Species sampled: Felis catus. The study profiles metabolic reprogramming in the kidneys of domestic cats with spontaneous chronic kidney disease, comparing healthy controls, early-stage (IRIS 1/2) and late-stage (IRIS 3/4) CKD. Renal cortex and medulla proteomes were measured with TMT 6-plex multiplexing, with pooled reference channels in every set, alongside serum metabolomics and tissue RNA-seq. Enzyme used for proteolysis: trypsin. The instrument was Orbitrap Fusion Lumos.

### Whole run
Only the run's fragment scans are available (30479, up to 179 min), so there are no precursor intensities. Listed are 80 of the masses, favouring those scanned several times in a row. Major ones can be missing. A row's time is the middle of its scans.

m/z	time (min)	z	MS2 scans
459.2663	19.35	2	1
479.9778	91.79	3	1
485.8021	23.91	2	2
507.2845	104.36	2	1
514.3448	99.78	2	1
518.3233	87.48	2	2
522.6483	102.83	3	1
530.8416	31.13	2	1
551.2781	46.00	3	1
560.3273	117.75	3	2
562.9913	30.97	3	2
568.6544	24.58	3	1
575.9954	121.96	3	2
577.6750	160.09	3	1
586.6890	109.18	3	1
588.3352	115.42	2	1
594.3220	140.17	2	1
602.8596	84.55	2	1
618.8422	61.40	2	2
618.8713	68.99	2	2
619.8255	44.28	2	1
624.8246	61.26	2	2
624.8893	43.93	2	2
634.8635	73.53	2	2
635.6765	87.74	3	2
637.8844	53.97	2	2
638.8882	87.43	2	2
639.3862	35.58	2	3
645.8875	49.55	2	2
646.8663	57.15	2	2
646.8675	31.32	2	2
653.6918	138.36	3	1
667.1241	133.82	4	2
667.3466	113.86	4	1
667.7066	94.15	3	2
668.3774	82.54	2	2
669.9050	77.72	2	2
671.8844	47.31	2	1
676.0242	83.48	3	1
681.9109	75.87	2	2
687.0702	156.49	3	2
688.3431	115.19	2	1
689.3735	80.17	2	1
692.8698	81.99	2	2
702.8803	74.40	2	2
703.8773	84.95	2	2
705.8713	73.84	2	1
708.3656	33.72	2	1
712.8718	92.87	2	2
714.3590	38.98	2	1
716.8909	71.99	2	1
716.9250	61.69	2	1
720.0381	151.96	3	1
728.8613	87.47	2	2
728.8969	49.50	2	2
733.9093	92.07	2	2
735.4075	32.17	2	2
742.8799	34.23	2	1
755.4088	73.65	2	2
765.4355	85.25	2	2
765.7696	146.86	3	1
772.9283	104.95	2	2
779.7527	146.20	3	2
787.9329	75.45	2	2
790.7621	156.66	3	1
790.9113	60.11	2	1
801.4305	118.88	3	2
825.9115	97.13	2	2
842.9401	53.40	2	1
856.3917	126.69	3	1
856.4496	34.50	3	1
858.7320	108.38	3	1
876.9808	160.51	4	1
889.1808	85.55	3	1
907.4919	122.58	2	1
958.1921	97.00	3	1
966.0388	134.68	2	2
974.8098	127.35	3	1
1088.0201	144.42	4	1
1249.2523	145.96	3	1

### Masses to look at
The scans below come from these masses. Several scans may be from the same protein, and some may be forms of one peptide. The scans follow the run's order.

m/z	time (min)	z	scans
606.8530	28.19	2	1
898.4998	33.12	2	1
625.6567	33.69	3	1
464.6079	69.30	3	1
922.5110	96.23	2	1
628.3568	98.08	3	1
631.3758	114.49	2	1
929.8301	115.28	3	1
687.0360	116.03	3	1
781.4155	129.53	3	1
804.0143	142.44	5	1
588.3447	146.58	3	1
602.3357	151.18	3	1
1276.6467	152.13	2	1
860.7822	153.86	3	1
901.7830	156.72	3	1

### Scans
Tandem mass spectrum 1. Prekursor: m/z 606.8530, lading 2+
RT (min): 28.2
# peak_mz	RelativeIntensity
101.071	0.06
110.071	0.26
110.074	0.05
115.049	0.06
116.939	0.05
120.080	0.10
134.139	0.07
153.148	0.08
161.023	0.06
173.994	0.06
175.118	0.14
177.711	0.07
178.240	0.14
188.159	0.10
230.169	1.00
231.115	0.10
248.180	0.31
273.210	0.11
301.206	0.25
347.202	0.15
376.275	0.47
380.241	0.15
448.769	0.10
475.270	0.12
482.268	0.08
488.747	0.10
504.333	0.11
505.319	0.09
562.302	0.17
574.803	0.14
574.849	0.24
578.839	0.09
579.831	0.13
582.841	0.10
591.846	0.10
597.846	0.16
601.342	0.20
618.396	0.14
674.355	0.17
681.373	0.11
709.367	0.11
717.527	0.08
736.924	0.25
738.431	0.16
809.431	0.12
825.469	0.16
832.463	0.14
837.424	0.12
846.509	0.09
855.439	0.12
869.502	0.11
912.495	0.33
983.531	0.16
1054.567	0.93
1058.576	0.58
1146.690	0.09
Peak assignments:
376.275 → y1
504.333 → y2
738.431 → y4
825.469 → y5
912.495 → y6
301.206 → b1
475.270 → b3
562.302 → b4
709.367 → b5
837.424 → b6
273.210 → a1
681.373 → a5
809.431 → a6
597.846 → p-H2O++
101.071 → imm Q
120.080 → imm F
230.169 → tag ion
Interpretation: [TMT6plex]-ASSSFQK[TMT6plex]
Certainty: secure

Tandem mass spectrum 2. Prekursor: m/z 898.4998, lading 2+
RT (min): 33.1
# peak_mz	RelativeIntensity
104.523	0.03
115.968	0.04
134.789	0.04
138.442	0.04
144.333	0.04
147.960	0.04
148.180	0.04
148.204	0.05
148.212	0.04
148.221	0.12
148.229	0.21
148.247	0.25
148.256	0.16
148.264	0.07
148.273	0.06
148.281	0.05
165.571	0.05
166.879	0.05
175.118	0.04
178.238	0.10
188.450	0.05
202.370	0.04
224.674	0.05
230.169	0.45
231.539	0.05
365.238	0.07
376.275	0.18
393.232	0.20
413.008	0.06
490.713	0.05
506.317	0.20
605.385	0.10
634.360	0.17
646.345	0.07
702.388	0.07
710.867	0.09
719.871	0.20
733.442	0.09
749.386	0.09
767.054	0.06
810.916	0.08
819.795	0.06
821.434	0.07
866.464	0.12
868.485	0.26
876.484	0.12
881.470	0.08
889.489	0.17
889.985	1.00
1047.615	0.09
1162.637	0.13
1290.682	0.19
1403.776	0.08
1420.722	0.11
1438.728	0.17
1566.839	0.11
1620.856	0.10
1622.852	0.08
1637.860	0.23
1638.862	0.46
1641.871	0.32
Peak assignments:
376.275 → y1
634.360 → y3
749.386 → y4
1290.682 → y9
1403.776 → y10
702.388 → y10++
393.232 → b1
506.317 → b2
605.385 → b3
733.442 → b4
1047.615 → b7
1162.637 → b8
646.345 → b9++
1420.722 → b10
710.867 → b10++
365.238 → a1
889.489 → p-H2O++
889.985 → p-NH3++
230.169 → tag ion
Interpretation: [TMT6plex]-YLVQTGRDEEK[TMT6plex]
Certainty: secure

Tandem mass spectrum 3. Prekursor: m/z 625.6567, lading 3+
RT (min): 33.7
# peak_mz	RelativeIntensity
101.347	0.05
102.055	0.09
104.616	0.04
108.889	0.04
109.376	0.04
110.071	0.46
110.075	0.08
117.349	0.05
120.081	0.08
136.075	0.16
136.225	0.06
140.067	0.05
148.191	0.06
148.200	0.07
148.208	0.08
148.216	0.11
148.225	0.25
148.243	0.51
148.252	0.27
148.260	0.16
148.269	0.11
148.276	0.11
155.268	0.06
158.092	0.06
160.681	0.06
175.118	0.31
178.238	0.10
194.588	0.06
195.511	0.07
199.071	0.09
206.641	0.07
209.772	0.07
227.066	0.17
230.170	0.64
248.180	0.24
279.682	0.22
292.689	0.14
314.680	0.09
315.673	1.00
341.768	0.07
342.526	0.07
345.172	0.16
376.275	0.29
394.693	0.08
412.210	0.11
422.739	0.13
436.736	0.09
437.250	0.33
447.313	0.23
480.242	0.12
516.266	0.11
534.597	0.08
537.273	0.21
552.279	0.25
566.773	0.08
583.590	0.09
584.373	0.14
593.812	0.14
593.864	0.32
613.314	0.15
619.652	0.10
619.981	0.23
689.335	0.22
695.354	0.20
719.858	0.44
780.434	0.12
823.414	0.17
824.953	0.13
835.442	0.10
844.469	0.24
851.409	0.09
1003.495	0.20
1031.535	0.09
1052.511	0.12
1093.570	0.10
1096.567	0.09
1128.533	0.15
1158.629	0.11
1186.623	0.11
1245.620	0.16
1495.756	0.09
Peak assignments:
175.118 → y1
437.250 → y3
552.279 → y4
689.335 → y5
345.172 → y5++
1003.495 → y9
566.773 → y10++
1245.620 → y11
315.673 → b3++
436.736 → b5++
537.273 → b8++
1186.623 → b9
593.812 → b9++
719.858 → b11++
158.092 → y1-NH3
613.314 → b3-NH3
1158.629 → a9
619.652 → p-H2O+++
619.981 → p-NH3+++
102.055 → imm E
110.071 → imm H
136.075 → imm Y
230.170 → tag ion
Interpretation: [TMT6plex]-REDLEGGSLHDYVR
Certainty: secure

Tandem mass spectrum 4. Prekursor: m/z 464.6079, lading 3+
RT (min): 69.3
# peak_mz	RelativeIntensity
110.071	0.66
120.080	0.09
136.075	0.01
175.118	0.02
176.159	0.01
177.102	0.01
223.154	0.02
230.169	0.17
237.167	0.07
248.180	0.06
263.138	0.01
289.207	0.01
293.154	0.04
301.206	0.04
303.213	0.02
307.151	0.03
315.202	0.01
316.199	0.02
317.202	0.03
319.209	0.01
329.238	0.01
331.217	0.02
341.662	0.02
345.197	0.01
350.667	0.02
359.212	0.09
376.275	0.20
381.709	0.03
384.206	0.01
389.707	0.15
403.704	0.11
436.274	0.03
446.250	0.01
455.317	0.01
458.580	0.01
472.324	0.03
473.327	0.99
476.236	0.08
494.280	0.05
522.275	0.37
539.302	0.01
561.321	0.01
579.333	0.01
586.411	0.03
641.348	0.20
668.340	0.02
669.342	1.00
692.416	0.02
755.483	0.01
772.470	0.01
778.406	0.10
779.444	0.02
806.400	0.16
Peak assignments:
376.275 → y1
473.327 → y2
237.167 → y2++
586.411 → y3
359.212 → b1
522.275 → b2
669.342 → b3
806.400 → b4
403.704 → b4++
455.317 → y2-H2O
331.217 → a1
494.280 → a2
641.348 → a3
778.406 → a4
110.071 → imm H
120.080 → imm F
136.075 → imm Y
230.169 → tag ion
Interpretation: [TMT6plex]-EYFHIPK[TMT6plex]
Certainty: secure

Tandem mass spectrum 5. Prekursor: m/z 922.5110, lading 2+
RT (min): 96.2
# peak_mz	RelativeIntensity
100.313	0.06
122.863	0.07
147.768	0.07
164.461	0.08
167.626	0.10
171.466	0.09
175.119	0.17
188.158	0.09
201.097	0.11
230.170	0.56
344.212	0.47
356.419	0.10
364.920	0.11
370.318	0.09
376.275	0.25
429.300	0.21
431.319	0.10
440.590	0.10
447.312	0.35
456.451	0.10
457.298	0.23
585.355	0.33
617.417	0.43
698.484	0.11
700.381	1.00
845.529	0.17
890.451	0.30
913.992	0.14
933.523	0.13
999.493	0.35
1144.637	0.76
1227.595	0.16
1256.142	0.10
Peak assignments:
376.275 → y1
447.312 → y2
617.417 → y4
845.529 → y6
1144.637 → y9
344.212 → b1
457.298 → b2
585.355 → b3
700.381 → b4
999.493 → b7
1227.595 → b9
429.300 → a2
913.992 → p-NH3++
230.170 → tag ion
Interpretation: [TMT6plex]-NIQDPSDLDAVAK[TMT6plex]
Certainty: secure

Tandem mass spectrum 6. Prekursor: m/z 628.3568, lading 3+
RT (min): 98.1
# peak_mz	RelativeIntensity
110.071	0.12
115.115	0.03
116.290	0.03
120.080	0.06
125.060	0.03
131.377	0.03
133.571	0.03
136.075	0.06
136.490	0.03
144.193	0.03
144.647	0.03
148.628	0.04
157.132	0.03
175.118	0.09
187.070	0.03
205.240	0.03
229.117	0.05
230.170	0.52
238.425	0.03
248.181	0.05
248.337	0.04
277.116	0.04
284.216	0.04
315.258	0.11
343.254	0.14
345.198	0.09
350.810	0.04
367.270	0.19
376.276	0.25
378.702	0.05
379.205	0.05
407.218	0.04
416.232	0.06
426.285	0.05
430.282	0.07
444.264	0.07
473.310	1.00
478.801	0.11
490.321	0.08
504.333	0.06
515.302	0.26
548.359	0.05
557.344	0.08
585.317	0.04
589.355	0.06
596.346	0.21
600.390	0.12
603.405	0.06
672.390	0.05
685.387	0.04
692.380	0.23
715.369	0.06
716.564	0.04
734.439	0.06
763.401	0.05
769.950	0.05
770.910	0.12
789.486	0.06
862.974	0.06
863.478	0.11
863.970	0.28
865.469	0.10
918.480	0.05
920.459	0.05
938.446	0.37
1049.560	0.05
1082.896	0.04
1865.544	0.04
Peak assignments:
376.276 → y1
367.270 → y2++
473.310 → y4++
596.346 → y6++
770.910 → y9++
343.254 → b1
490.321 → b2
692.380 → b4
938.446 → b6
315.258 → a1
120.080 → imm F
230.170 → tag ion
Interpretation: [TMT6plex]-IFSN[Deamidated]MDPDK[TMT6plex]K[TMT6plex]
Certainty: secure

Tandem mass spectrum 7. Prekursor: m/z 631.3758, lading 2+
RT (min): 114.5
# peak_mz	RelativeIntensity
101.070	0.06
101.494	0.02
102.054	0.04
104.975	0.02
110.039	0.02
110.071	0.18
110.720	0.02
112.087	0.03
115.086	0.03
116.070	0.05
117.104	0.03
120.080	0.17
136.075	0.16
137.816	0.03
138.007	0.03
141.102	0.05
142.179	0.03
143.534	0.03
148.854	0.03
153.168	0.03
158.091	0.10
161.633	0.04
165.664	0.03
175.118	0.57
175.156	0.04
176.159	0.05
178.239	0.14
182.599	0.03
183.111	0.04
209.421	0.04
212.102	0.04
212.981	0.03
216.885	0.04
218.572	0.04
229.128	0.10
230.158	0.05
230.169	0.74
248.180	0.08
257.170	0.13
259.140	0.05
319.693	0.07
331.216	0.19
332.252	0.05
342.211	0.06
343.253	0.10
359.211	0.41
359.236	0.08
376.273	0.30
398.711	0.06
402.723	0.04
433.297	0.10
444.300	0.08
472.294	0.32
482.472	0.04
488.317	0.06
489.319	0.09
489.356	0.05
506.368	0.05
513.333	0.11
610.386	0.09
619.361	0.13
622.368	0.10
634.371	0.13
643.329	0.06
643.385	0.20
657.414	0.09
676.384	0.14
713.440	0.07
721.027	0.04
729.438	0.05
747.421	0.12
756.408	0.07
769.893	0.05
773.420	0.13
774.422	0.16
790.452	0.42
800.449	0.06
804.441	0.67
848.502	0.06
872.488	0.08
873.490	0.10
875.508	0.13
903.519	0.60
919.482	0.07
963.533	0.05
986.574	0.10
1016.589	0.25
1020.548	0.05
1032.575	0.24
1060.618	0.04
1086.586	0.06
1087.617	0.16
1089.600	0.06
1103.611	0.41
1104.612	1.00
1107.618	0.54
Peak assignments:
175.118 → y1
359.236 → y3
643.385 → y7
790.452 → y8
359.211 → b1
472.294 → b2
619.361 → b3
676.384 → b4
747.421 → b5
804.441 → b6
1016.589 → b8
158.091 → y1-NH3
229.128 → y2-NH3
342.211 → y3-NH3
773.420 → y8-NH3
331.216 → a1
444.300 → a2
622.368 → p-H2O++
102.054 → imm E
112.087 → imm R-NH3
120.080 → imm F
230.169 → tag ion
Interpretation: [TMT6plex]-ELFGAGVLAR
Certainty: secure

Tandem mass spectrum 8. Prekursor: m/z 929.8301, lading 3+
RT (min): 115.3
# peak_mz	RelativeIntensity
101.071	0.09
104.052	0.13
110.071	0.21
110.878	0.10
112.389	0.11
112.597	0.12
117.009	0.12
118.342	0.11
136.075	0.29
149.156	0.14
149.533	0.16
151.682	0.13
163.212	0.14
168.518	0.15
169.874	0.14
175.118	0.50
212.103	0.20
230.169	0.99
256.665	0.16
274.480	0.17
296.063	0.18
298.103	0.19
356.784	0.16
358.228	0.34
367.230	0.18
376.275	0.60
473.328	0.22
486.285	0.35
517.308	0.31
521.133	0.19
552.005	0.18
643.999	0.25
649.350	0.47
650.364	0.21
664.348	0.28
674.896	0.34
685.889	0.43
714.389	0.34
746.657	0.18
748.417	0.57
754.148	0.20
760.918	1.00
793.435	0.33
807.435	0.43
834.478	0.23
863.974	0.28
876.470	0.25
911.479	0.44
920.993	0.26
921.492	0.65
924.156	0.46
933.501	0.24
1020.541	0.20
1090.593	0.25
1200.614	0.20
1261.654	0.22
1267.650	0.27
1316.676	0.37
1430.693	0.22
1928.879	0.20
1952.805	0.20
Peak assignments:
175.118 → y1
517.308 → y5
674.896 → y10++
760.918 → y12++
1020.541 → y16++
358.228 → b1
486.285 → b2
649.350 → b3
748.417 → b4
911.479 → b5
1267.650 → b8
924.156 → p-NH3+++
101.071 → imm Q
104.052 → imm M
136.075 → imm Y
230.169 → tag ion
Interpretation: [TMT6plex]-QQYVYLQDGDMIK[TMT6plex]TEGATLR
Certainty: probable

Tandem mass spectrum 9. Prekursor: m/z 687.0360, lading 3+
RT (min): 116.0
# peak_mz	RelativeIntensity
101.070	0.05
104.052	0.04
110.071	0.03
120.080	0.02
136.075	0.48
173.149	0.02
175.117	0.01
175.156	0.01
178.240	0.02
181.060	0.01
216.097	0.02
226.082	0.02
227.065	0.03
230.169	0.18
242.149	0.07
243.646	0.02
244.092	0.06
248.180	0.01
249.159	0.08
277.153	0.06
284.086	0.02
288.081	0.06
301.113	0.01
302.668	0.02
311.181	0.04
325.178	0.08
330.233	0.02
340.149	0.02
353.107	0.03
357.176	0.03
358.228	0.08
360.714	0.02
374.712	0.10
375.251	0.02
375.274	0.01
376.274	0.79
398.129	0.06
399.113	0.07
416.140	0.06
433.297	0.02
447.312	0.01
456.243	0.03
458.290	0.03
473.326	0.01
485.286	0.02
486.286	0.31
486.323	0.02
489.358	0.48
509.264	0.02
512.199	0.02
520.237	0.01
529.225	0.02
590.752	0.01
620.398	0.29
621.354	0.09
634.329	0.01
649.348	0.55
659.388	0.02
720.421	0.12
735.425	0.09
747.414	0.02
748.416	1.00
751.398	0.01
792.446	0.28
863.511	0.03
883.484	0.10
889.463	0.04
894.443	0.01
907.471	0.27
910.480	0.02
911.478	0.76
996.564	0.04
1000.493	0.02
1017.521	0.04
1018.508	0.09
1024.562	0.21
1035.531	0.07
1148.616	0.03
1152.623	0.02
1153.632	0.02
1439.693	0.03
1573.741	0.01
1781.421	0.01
Compared with scan 8, this peptide measures about 728.38 Da lighter. The peaks in common include scan 8's b1, b2, b3, b4 and b5.
Peak assignments:
376.274 → y1
489.358 → y2
620.398 → y3
735.425 → y4
792.446 → y5
907.471 → y6
1035.531 → y7
1148.616 → y8
358.228 → b1
486.286 → b2
649.348 → b3
748.416 → b4
911.478 → b5
1024.562 → b6
1152.623 → b7
1439.693 → b10
889.463 → y6-H2O
1017.521 → y7-H2O
1018.508 → y7-NH3
509.264 → y7-H2O++
330.233 → a1
458.290 → a2
621.354 → a3
720.421 → a4
883.484 → a5
996.564 → a6
216.097 → int(QD-CO)
242.149 → int(LQ)
244.092 → int(QD)
249.159 → int(YL-CO)
277.153 → int(YL)
288.081 → int(DGD)
301.113 → int(QDG)
357.176 → int(LQD)
416.140 → int(QDGD)
520.237 → int(YLQD)
101.070 → imm Q
104.052 → imm M
136.075 → imm Y
230.169 → tag ion
1153.632 → b7 M+1
Interpretation: [TMT6plex]-QQYVYLQDGDMIK[TMT6plex]
Certainty: secure

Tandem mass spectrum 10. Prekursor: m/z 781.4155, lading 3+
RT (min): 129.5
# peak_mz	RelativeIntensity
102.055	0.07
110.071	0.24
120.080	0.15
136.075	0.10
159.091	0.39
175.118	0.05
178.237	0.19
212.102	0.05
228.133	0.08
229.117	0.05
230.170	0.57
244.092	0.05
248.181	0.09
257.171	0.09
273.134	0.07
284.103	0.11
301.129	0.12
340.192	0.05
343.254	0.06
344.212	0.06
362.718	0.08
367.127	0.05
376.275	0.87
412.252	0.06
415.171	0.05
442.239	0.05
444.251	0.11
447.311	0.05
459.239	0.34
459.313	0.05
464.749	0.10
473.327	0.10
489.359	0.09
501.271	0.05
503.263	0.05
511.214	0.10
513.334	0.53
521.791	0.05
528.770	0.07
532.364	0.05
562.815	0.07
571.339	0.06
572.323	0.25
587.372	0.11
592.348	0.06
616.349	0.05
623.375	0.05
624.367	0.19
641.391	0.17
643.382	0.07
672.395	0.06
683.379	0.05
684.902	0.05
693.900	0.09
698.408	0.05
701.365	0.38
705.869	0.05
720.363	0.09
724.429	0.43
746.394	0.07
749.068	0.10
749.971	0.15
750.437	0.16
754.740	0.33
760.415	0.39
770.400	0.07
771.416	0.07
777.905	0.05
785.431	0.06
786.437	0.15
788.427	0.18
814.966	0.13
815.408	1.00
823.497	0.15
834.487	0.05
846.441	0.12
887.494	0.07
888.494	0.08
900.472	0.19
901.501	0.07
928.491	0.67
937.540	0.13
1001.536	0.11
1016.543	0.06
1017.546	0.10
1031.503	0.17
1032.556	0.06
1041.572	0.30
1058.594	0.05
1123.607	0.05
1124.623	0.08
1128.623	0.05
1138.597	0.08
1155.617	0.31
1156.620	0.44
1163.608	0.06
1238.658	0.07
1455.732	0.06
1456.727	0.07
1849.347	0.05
Peak assignments:
376.275 → y1
513.334 → y2
257.171 → y2++
641.391 → y3
788.427 → y4
887.494 → y5
444.251 → y5++
1001.536 → y6
501.271 → y6++
344.212 → b1
459.239 → b2
572.323 → b3
701.365 → b4
815.408 → b5
928.491 → b6
1041.572 → b7
1155.617 → b8
1455.732 → b10
624.367 → y3-NH3
724.429 → y4-CH4SO
823.497 → y5-CH4SO
412.252 → y5-CH4SO++
937.540 → y6-CH4SO
1138.597 → b8-NH3
228.133 → int(NI)
229.117 → int(DI)
244.092 → int(EN)
273.134 → int(NW-CO)
301.129 → int(NW)
415.171 → int(NWN)
102.055 → imm E
110.071 → imm H
159.091 → imm W
230.170 → tag ion
1156.620 → b8 M+1
1456.727 → b10 M+1
Interpretation: [TMT6plex]-NDIENILNWNVM[Oxidation]QHK[TMT6plex]
Certainty: secure
Probable second peptide in the scan: [TMT6plex]-SDALETLGFLNHYQM[Oxidation]K[TMT6plex] [z=3] - b3 503.263, b4 616.349, b6 846.441, b8 1016.543, b9 1163.608

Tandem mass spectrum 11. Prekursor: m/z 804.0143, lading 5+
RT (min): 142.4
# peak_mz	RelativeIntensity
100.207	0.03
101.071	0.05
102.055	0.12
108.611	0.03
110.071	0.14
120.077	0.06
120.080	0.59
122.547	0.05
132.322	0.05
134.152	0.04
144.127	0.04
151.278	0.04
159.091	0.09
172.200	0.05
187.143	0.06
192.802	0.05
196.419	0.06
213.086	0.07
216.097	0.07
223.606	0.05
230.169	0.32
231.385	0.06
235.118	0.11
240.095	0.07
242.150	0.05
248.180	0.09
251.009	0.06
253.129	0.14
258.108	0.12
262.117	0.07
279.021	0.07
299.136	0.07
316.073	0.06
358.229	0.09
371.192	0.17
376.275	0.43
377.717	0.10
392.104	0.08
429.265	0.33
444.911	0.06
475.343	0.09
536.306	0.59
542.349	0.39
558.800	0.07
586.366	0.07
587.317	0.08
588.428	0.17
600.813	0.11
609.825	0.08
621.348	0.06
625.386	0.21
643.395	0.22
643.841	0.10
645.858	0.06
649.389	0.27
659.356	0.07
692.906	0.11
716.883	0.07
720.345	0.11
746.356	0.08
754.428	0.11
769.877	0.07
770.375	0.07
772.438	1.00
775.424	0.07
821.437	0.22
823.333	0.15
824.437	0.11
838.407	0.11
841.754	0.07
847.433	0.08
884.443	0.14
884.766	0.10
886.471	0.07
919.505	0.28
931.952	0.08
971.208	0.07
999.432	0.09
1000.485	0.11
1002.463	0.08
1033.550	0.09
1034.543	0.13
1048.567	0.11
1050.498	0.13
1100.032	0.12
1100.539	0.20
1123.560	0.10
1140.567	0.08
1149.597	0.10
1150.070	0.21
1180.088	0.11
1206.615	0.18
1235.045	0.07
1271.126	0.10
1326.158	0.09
Peak assignments:
376.275 → y1
536.306 → y2
649.389 → y3
821.437 → y5
1048.567 → y8
1149.597 → y9
643.841 → y10++
769.877 → y12++
838.407 → y13++
1050.498 → y16++
1100.032 → y17++
847.433 → y20+++
358.229 → b1
429.265 → b2
542.349 → b3
643.395 → b4
772.438 → b5
919.505 → b6
1033.550 → b7
1140.567 → y18-H2O++
1326.158 → y21-NH3++
625.386 → b4-H2O
754.428 → b5-H2O
216.097 → int(NT)
240.095 → int(QE-H2O)
242.150 → int(IQ)
258.108 → int(QE)
262.117 → int(FN)
371.192 → int(IQE)
101.071 → imm Q
102.055 → imm E
110.071 → imm H
120.080 → imm F
159.091 → imm W
230.169 → tag ion
770.375 → y12++ M+1
1100.539 → y17++ M+1
Interpretation: [TMT6plex]-QALTEFNTTIQEIVVTHWHHDHTGGIGDIC[Carbamidomethyl]K[TMT6plex]
Certainty: secure

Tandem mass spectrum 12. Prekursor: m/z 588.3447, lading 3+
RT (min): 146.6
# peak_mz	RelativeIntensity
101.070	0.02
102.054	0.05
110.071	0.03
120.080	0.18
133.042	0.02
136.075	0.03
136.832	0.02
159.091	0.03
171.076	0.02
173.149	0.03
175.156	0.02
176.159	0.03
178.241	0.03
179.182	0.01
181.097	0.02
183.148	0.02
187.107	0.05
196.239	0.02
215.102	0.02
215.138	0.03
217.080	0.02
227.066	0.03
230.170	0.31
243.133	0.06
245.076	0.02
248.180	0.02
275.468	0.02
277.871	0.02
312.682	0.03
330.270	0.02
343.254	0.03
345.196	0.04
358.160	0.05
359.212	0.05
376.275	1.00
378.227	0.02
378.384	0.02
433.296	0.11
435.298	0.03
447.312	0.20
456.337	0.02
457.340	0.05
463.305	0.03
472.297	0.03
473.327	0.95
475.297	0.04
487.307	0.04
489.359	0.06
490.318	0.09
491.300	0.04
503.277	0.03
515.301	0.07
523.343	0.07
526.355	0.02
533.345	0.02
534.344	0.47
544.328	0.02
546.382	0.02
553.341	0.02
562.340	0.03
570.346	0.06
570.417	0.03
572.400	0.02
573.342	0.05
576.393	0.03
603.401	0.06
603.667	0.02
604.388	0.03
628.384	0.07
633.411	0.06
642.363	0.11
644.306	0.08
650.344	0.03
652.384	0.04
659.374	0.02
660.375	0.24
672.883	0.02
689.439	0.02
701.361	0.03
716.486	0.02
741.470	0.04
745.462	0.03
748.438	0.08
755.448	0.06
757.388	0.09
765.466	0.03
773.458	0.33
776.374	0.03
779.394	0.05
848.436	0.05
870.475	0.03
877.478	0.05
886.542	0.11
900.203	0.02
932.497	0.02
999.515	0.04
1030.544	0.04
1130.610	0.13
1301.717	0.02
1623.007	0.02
Peak assignments:
376.275 → y1
447.312 → y2
534.344 → y3
633.411 → y4
748.438 → y5
877.478 → y6
359.212 → b1
472.297 → b2
573.342 → b3
660.375 → b4
773.458 → b5
886.542 → b6
1130.610 → b8
642.363 → b4-H2O
755.448 → b5-H2O
745.462 → a5
187.107 → int(VS)
215.102 → int(DV)
215.138 → int(LT)
217.080 → int(ED-CO)
227.066 → int(ED-H2O)
243.133 → int(LE)
245.076 → int(ED)
358.160 → int(LED)
102.054 → imm E
230.170 → tag ion
Interpretation: [TMT6plex]-ELTSLLEDVSAK[TMT6plex]
Certainty: secure

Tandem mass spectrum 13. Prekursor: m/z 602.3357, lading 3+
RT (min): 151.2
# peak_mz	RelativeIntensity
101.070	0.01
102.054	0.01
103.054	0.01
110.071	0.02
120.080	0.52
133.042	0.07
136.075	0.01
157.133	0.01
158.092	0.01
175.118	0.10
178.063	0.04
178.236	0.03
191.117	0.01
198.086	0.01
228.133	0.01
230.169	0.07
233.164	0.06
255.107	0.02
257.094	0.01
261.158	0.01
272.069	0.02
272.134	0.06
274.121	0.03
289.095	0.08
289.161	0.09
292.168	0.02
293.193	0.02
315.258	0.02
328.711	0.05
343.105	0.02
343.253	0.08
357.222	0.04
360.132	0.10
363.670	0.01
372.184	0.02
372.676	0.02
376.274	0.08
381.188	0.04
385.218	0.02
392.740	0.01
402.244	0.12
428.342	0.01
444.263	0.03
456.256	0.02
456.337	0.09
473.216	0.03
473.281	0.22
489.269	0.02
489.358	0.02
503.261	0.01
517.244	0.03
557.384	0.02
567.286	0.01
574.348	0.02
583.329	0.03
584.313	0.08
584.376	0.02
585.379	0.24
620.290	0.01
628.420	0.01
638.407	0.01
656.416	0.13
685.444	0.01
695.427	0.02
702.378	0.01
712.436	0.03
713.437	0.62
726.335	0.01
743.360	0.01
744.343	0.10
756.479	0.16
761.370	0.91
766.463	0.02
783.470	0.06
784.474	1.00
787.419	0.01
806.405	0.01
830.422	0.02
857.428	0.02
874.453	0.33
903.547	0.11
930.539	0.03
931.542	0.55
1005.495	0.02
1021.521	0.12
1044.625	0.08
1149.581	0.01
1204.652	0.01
Peak assignments:
175.118 → y1
761.370 → y7
381.188 → y7++
343.253 → b1
585.379 → b3
656.416 → b4
713.437 → b5
158.092 → y1-NH3
743.360 → y7-H2O
744.343 → y7-NH3
372.184 → y7-H2O++
372.676 → y7-NH3++
638.407 → b4-H2O
695.427 → b5-H2O
315.258 → a1
557.384 → a3
628.420 → a4
685.444 → a5
101.070 → imm Q
102.054 → imm E
230.169 → tag ion
Interpretation: [TMT6plex]-LEIAGMVVGQWAGSR as its M+2 isotope
Certainty: uncertain

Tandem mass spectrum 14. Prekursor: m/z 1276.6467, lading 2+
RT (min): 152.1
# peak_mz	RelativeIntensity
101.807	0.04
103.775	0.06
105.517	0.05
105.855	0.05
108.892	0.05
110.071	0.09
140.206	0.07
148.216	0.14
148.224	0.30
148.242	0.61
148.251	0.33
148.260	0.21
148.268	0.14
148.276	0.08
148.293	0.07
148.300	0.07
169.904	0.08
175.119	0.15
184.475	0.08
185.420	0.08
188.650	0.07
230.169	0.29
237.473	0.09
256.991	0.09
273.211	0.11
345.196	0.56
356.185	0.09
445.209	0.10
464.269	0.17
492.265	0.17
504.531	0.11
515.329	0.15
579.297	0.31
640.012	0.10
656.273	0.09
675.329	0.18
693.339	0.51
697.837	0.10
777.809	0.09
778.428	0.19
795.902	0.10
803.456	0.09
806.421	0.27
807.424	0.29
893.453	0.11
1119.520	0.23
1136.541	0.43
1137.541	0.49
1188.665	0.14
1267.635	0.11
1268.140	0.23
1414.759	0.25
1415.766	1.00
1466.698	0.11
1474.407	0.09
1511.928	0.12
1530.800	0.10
Peak assignments:
175.119 → y1
515.329 → y4
345.196 → b1
492.265 → b2
579.297 → b3
693.339 → b4
806.421 → b5
893.453 → b6
1136.541 → b8
675.329 → b4-H2O
1119.520 → b8-NH3
464.269 → a2
778.428 → a5
1267.635 → p-NH3++
445.209 → int(PEFA)
230.169 → tag ion
807.424 → b5 M+1
1137.541 → b8 M+1
1268.140 → p-NH3++ M+1
Interpretation: [TMT6plex]-DFSNLSQDPEFAQ[Deamidated]VVELNLR as its M+1 isotope
Certainty: uncertain
Alternative assignments: [TMT6plex]-DFSNLSQ[Deamidated]DPEFAQVVELNLR as its M+1 isotope (outside chance); [TMT6plex]-DFSNLSQDPEFAQVVELNLR as its M+2 isotope (outside chance)

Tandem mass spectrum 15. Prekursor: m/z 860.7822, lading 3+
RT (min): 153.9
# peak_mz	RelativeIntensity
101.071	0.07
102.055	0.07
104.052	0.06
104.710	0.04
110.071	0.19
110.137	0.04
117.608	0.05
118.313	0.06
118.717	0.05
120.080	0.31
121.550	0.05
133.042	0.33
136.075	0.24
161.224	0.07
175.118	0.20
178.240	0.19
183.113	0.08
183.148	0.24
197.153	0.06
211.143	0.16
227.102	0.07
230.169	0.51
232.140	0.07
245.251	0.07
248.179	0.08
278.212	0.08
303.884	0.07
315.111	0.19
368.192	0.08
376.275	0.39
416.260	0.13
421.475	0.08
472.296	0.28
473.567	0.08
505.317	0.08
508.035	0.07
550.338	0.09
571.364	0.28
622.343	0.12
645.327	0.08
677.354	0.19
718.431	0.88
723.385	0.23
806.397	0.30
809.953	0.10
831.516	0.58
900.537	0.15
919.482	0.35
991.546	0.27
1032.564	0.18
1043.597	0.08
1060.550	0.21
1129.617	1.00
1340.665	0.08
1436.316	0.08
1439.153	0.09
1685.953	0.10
Peak assignments:
175.118 → y1
677.354 → y6
806.397 → y7
919.482 → y8
1032.564 → y9
1129.617 → y10
472.296 → b2
571.364 → b3
718.431 → b4
831.516 → b5
991.546 → b6
183.148 → int(PI-CO)
211.143 → int(PI)
101.071 → imm Q
102.055 → imm E
120.080 → imm F
133.042 → imm C(cam)
230.169 → tag ion
Interpretation: [TMT6plex]-LEVFLC[Carbamidomethyl]C[Carbamidomethyl]ATQPIIESSTNIR
Certainty: secure

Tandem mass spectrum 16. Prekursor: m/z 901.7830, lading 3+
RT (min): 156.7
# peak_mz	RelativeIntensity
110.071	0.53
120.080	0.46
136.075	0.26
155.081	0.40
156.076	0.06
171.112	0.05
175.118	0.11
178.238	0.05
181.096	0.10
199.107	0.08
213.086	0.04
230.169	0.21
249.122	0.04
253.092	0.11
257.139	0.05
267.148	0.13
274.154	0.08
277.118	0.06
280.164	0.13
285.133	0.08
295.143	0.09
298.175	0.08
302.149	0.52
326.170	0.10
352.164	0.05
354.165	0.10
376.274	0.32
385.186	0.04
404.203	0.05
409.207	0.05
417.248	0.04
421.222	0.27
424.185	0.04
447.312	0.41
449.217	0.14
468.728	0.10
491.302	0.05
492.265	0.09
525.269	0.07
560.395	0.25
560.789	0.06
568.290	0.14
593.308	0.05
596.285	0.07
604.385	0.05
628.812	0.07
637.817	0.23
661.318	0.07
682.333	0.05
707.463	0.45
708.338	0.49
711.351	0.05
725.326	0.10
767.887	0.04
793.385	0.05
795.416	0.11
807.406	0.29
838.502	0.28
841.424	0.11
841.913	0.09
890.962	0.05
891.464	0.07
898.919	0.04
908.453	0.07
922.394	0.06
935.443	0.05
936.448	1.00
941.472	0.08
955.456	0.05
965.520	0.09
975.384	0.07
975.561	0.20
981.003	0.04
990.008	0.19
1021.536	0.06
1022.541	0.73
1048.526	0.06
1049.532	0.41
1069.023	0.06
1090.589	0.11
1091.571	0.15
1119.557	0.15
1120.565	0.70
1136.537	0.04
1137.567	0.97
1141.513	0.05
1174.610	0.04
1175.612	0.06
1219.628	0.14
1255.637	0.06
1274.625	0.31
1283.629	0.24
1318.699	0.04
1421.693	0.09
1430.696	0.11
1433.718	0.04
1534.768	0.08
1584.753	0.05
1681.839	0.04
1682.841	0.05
Peak assignments:
175.118 → y1
568.290 → y4
682.333 → y5
795.416 → y6
965.520 → y8
1022.541 → y9
492.265 → b2
593.308 → b3
708.338 → b4
807.406 → b5
936.448 → b6
1049.532 → b7
1120.565 → b8
1283.629 → b9
1430.696 → b10
891.464 → y7-NH3
1119.557 → y10-NH3
628.812 → y11-NH3++
908.453 → a6
1021.536 → a7
1255.637 → a9
171.112 → int(GI)
257.139 → int(FH-CO)
285.133 → int(FH)
110.071 → imm H
120.080 → imm F
136.075 → imm Y
230.169 → tag ion
Interpretation: [TMT6plex]-FDTDVELAYFHNGGILNYMVR
Certainty: secure

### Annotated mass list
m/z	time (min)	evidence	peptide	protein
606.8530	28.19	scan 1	[TMT6plex]-ASSSFQK[TMT6plex]	AFM
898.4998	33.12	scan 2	[TMT6plex]-YLVQTGRDEEK[TMT6plex]	ACO1
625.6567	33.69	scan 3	[TMT6plex]-REDLEGGSLHDYVR	AIG1-type G domain-containing protein (A0ABI8AA77)
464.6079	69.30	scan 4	[TMT6plex]-EYFHIPK[TMT6plex]	KYNU
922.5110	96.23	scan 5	[TMT6plex]-NIQDPSDLDAVAK[TMT6plex]	FAM120A
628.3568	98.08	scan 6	[TMT6plex]-IFSN[Deamidated]MDPDK[TMT6plex]K[TMT6plex]	LACTB2
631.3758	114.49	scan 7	[TMT6plex]-ELFGAGVLAR	AIG1-type G domain-containing protein (A0ABI8AA77)
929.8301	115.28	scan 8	[TMT6plex]-QQYVYLQDGDMIK[TMT6plex]TEGATLR	LACTB2
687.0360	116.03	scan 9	[TMT6plex]-QQYVYLQDGDMIK[TMT6plex]	LACTB2
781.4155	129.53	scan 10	[TMT6plex]-NDIENILNWNVM[Oxidation]QHK[TMT6plex]	ACO1
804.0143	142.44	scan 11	[TMT6plex]-QALTEFNTTIQEIVVTHWHHDHTGGIGDIC[Carbamidomethyl]K[TMT6plex]	LACTB2
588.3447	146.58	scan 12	[TMT6plex]-ELTSLLEDVSAK[TMT6plex]	AFM
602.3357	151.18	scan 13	[TMT6plex]-LEIAGMVVGQWAGSR as its M+2 isotope (uncertain)	a variant or close relative of FAM120A, if the peptide is right
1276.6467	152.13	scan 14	[TMT6plex]-DFSNLSQDPEFAQ[Deamidated]VVELNLR as its M+1 isotope (uncertain)	ACO1
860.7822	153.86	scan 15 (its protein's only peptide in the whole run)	[TMT6plex]-LEVFLC[Carbamidomethyl]C[Carbamidomethyl]ATQPIIESSTNIR	RP2 (rests on one peptide)
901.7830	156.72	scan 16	[TMT6plex]-FDTDVELAYFHNGGILNYMVR	ACO1

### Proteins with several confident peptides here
- Scans 1 and 12: 2 peptides of Albumin domain-containing protein (AFM, A0ABI7XHI1). These scans cover residues 215-221 and 254-265 of its 601 residues.
- Scans 2, 10, 14 and 16: 4 peptides of Iron-responsive element-binding protein 1 (ACO1, A0ABI7X6T6). These scans cover residues 58-72, 319-329, 345-364 and 898-918 of its 922 residues.
- Scans 3 and 7: 2 peptides of AIG1-type G domain-containing protein (LOC101094088, A0ABI8AA77). These scans cover residues 199-208 and 216-229 of its 362 residues.
- Scans 6, 8, 9 and 11: 4 peptides of Endoribonuclease LACTB2 (LACTB2, A0ABI7W6Y1). These scans cover residues 61-91, 119-138 and 274-283 of its 288 residues.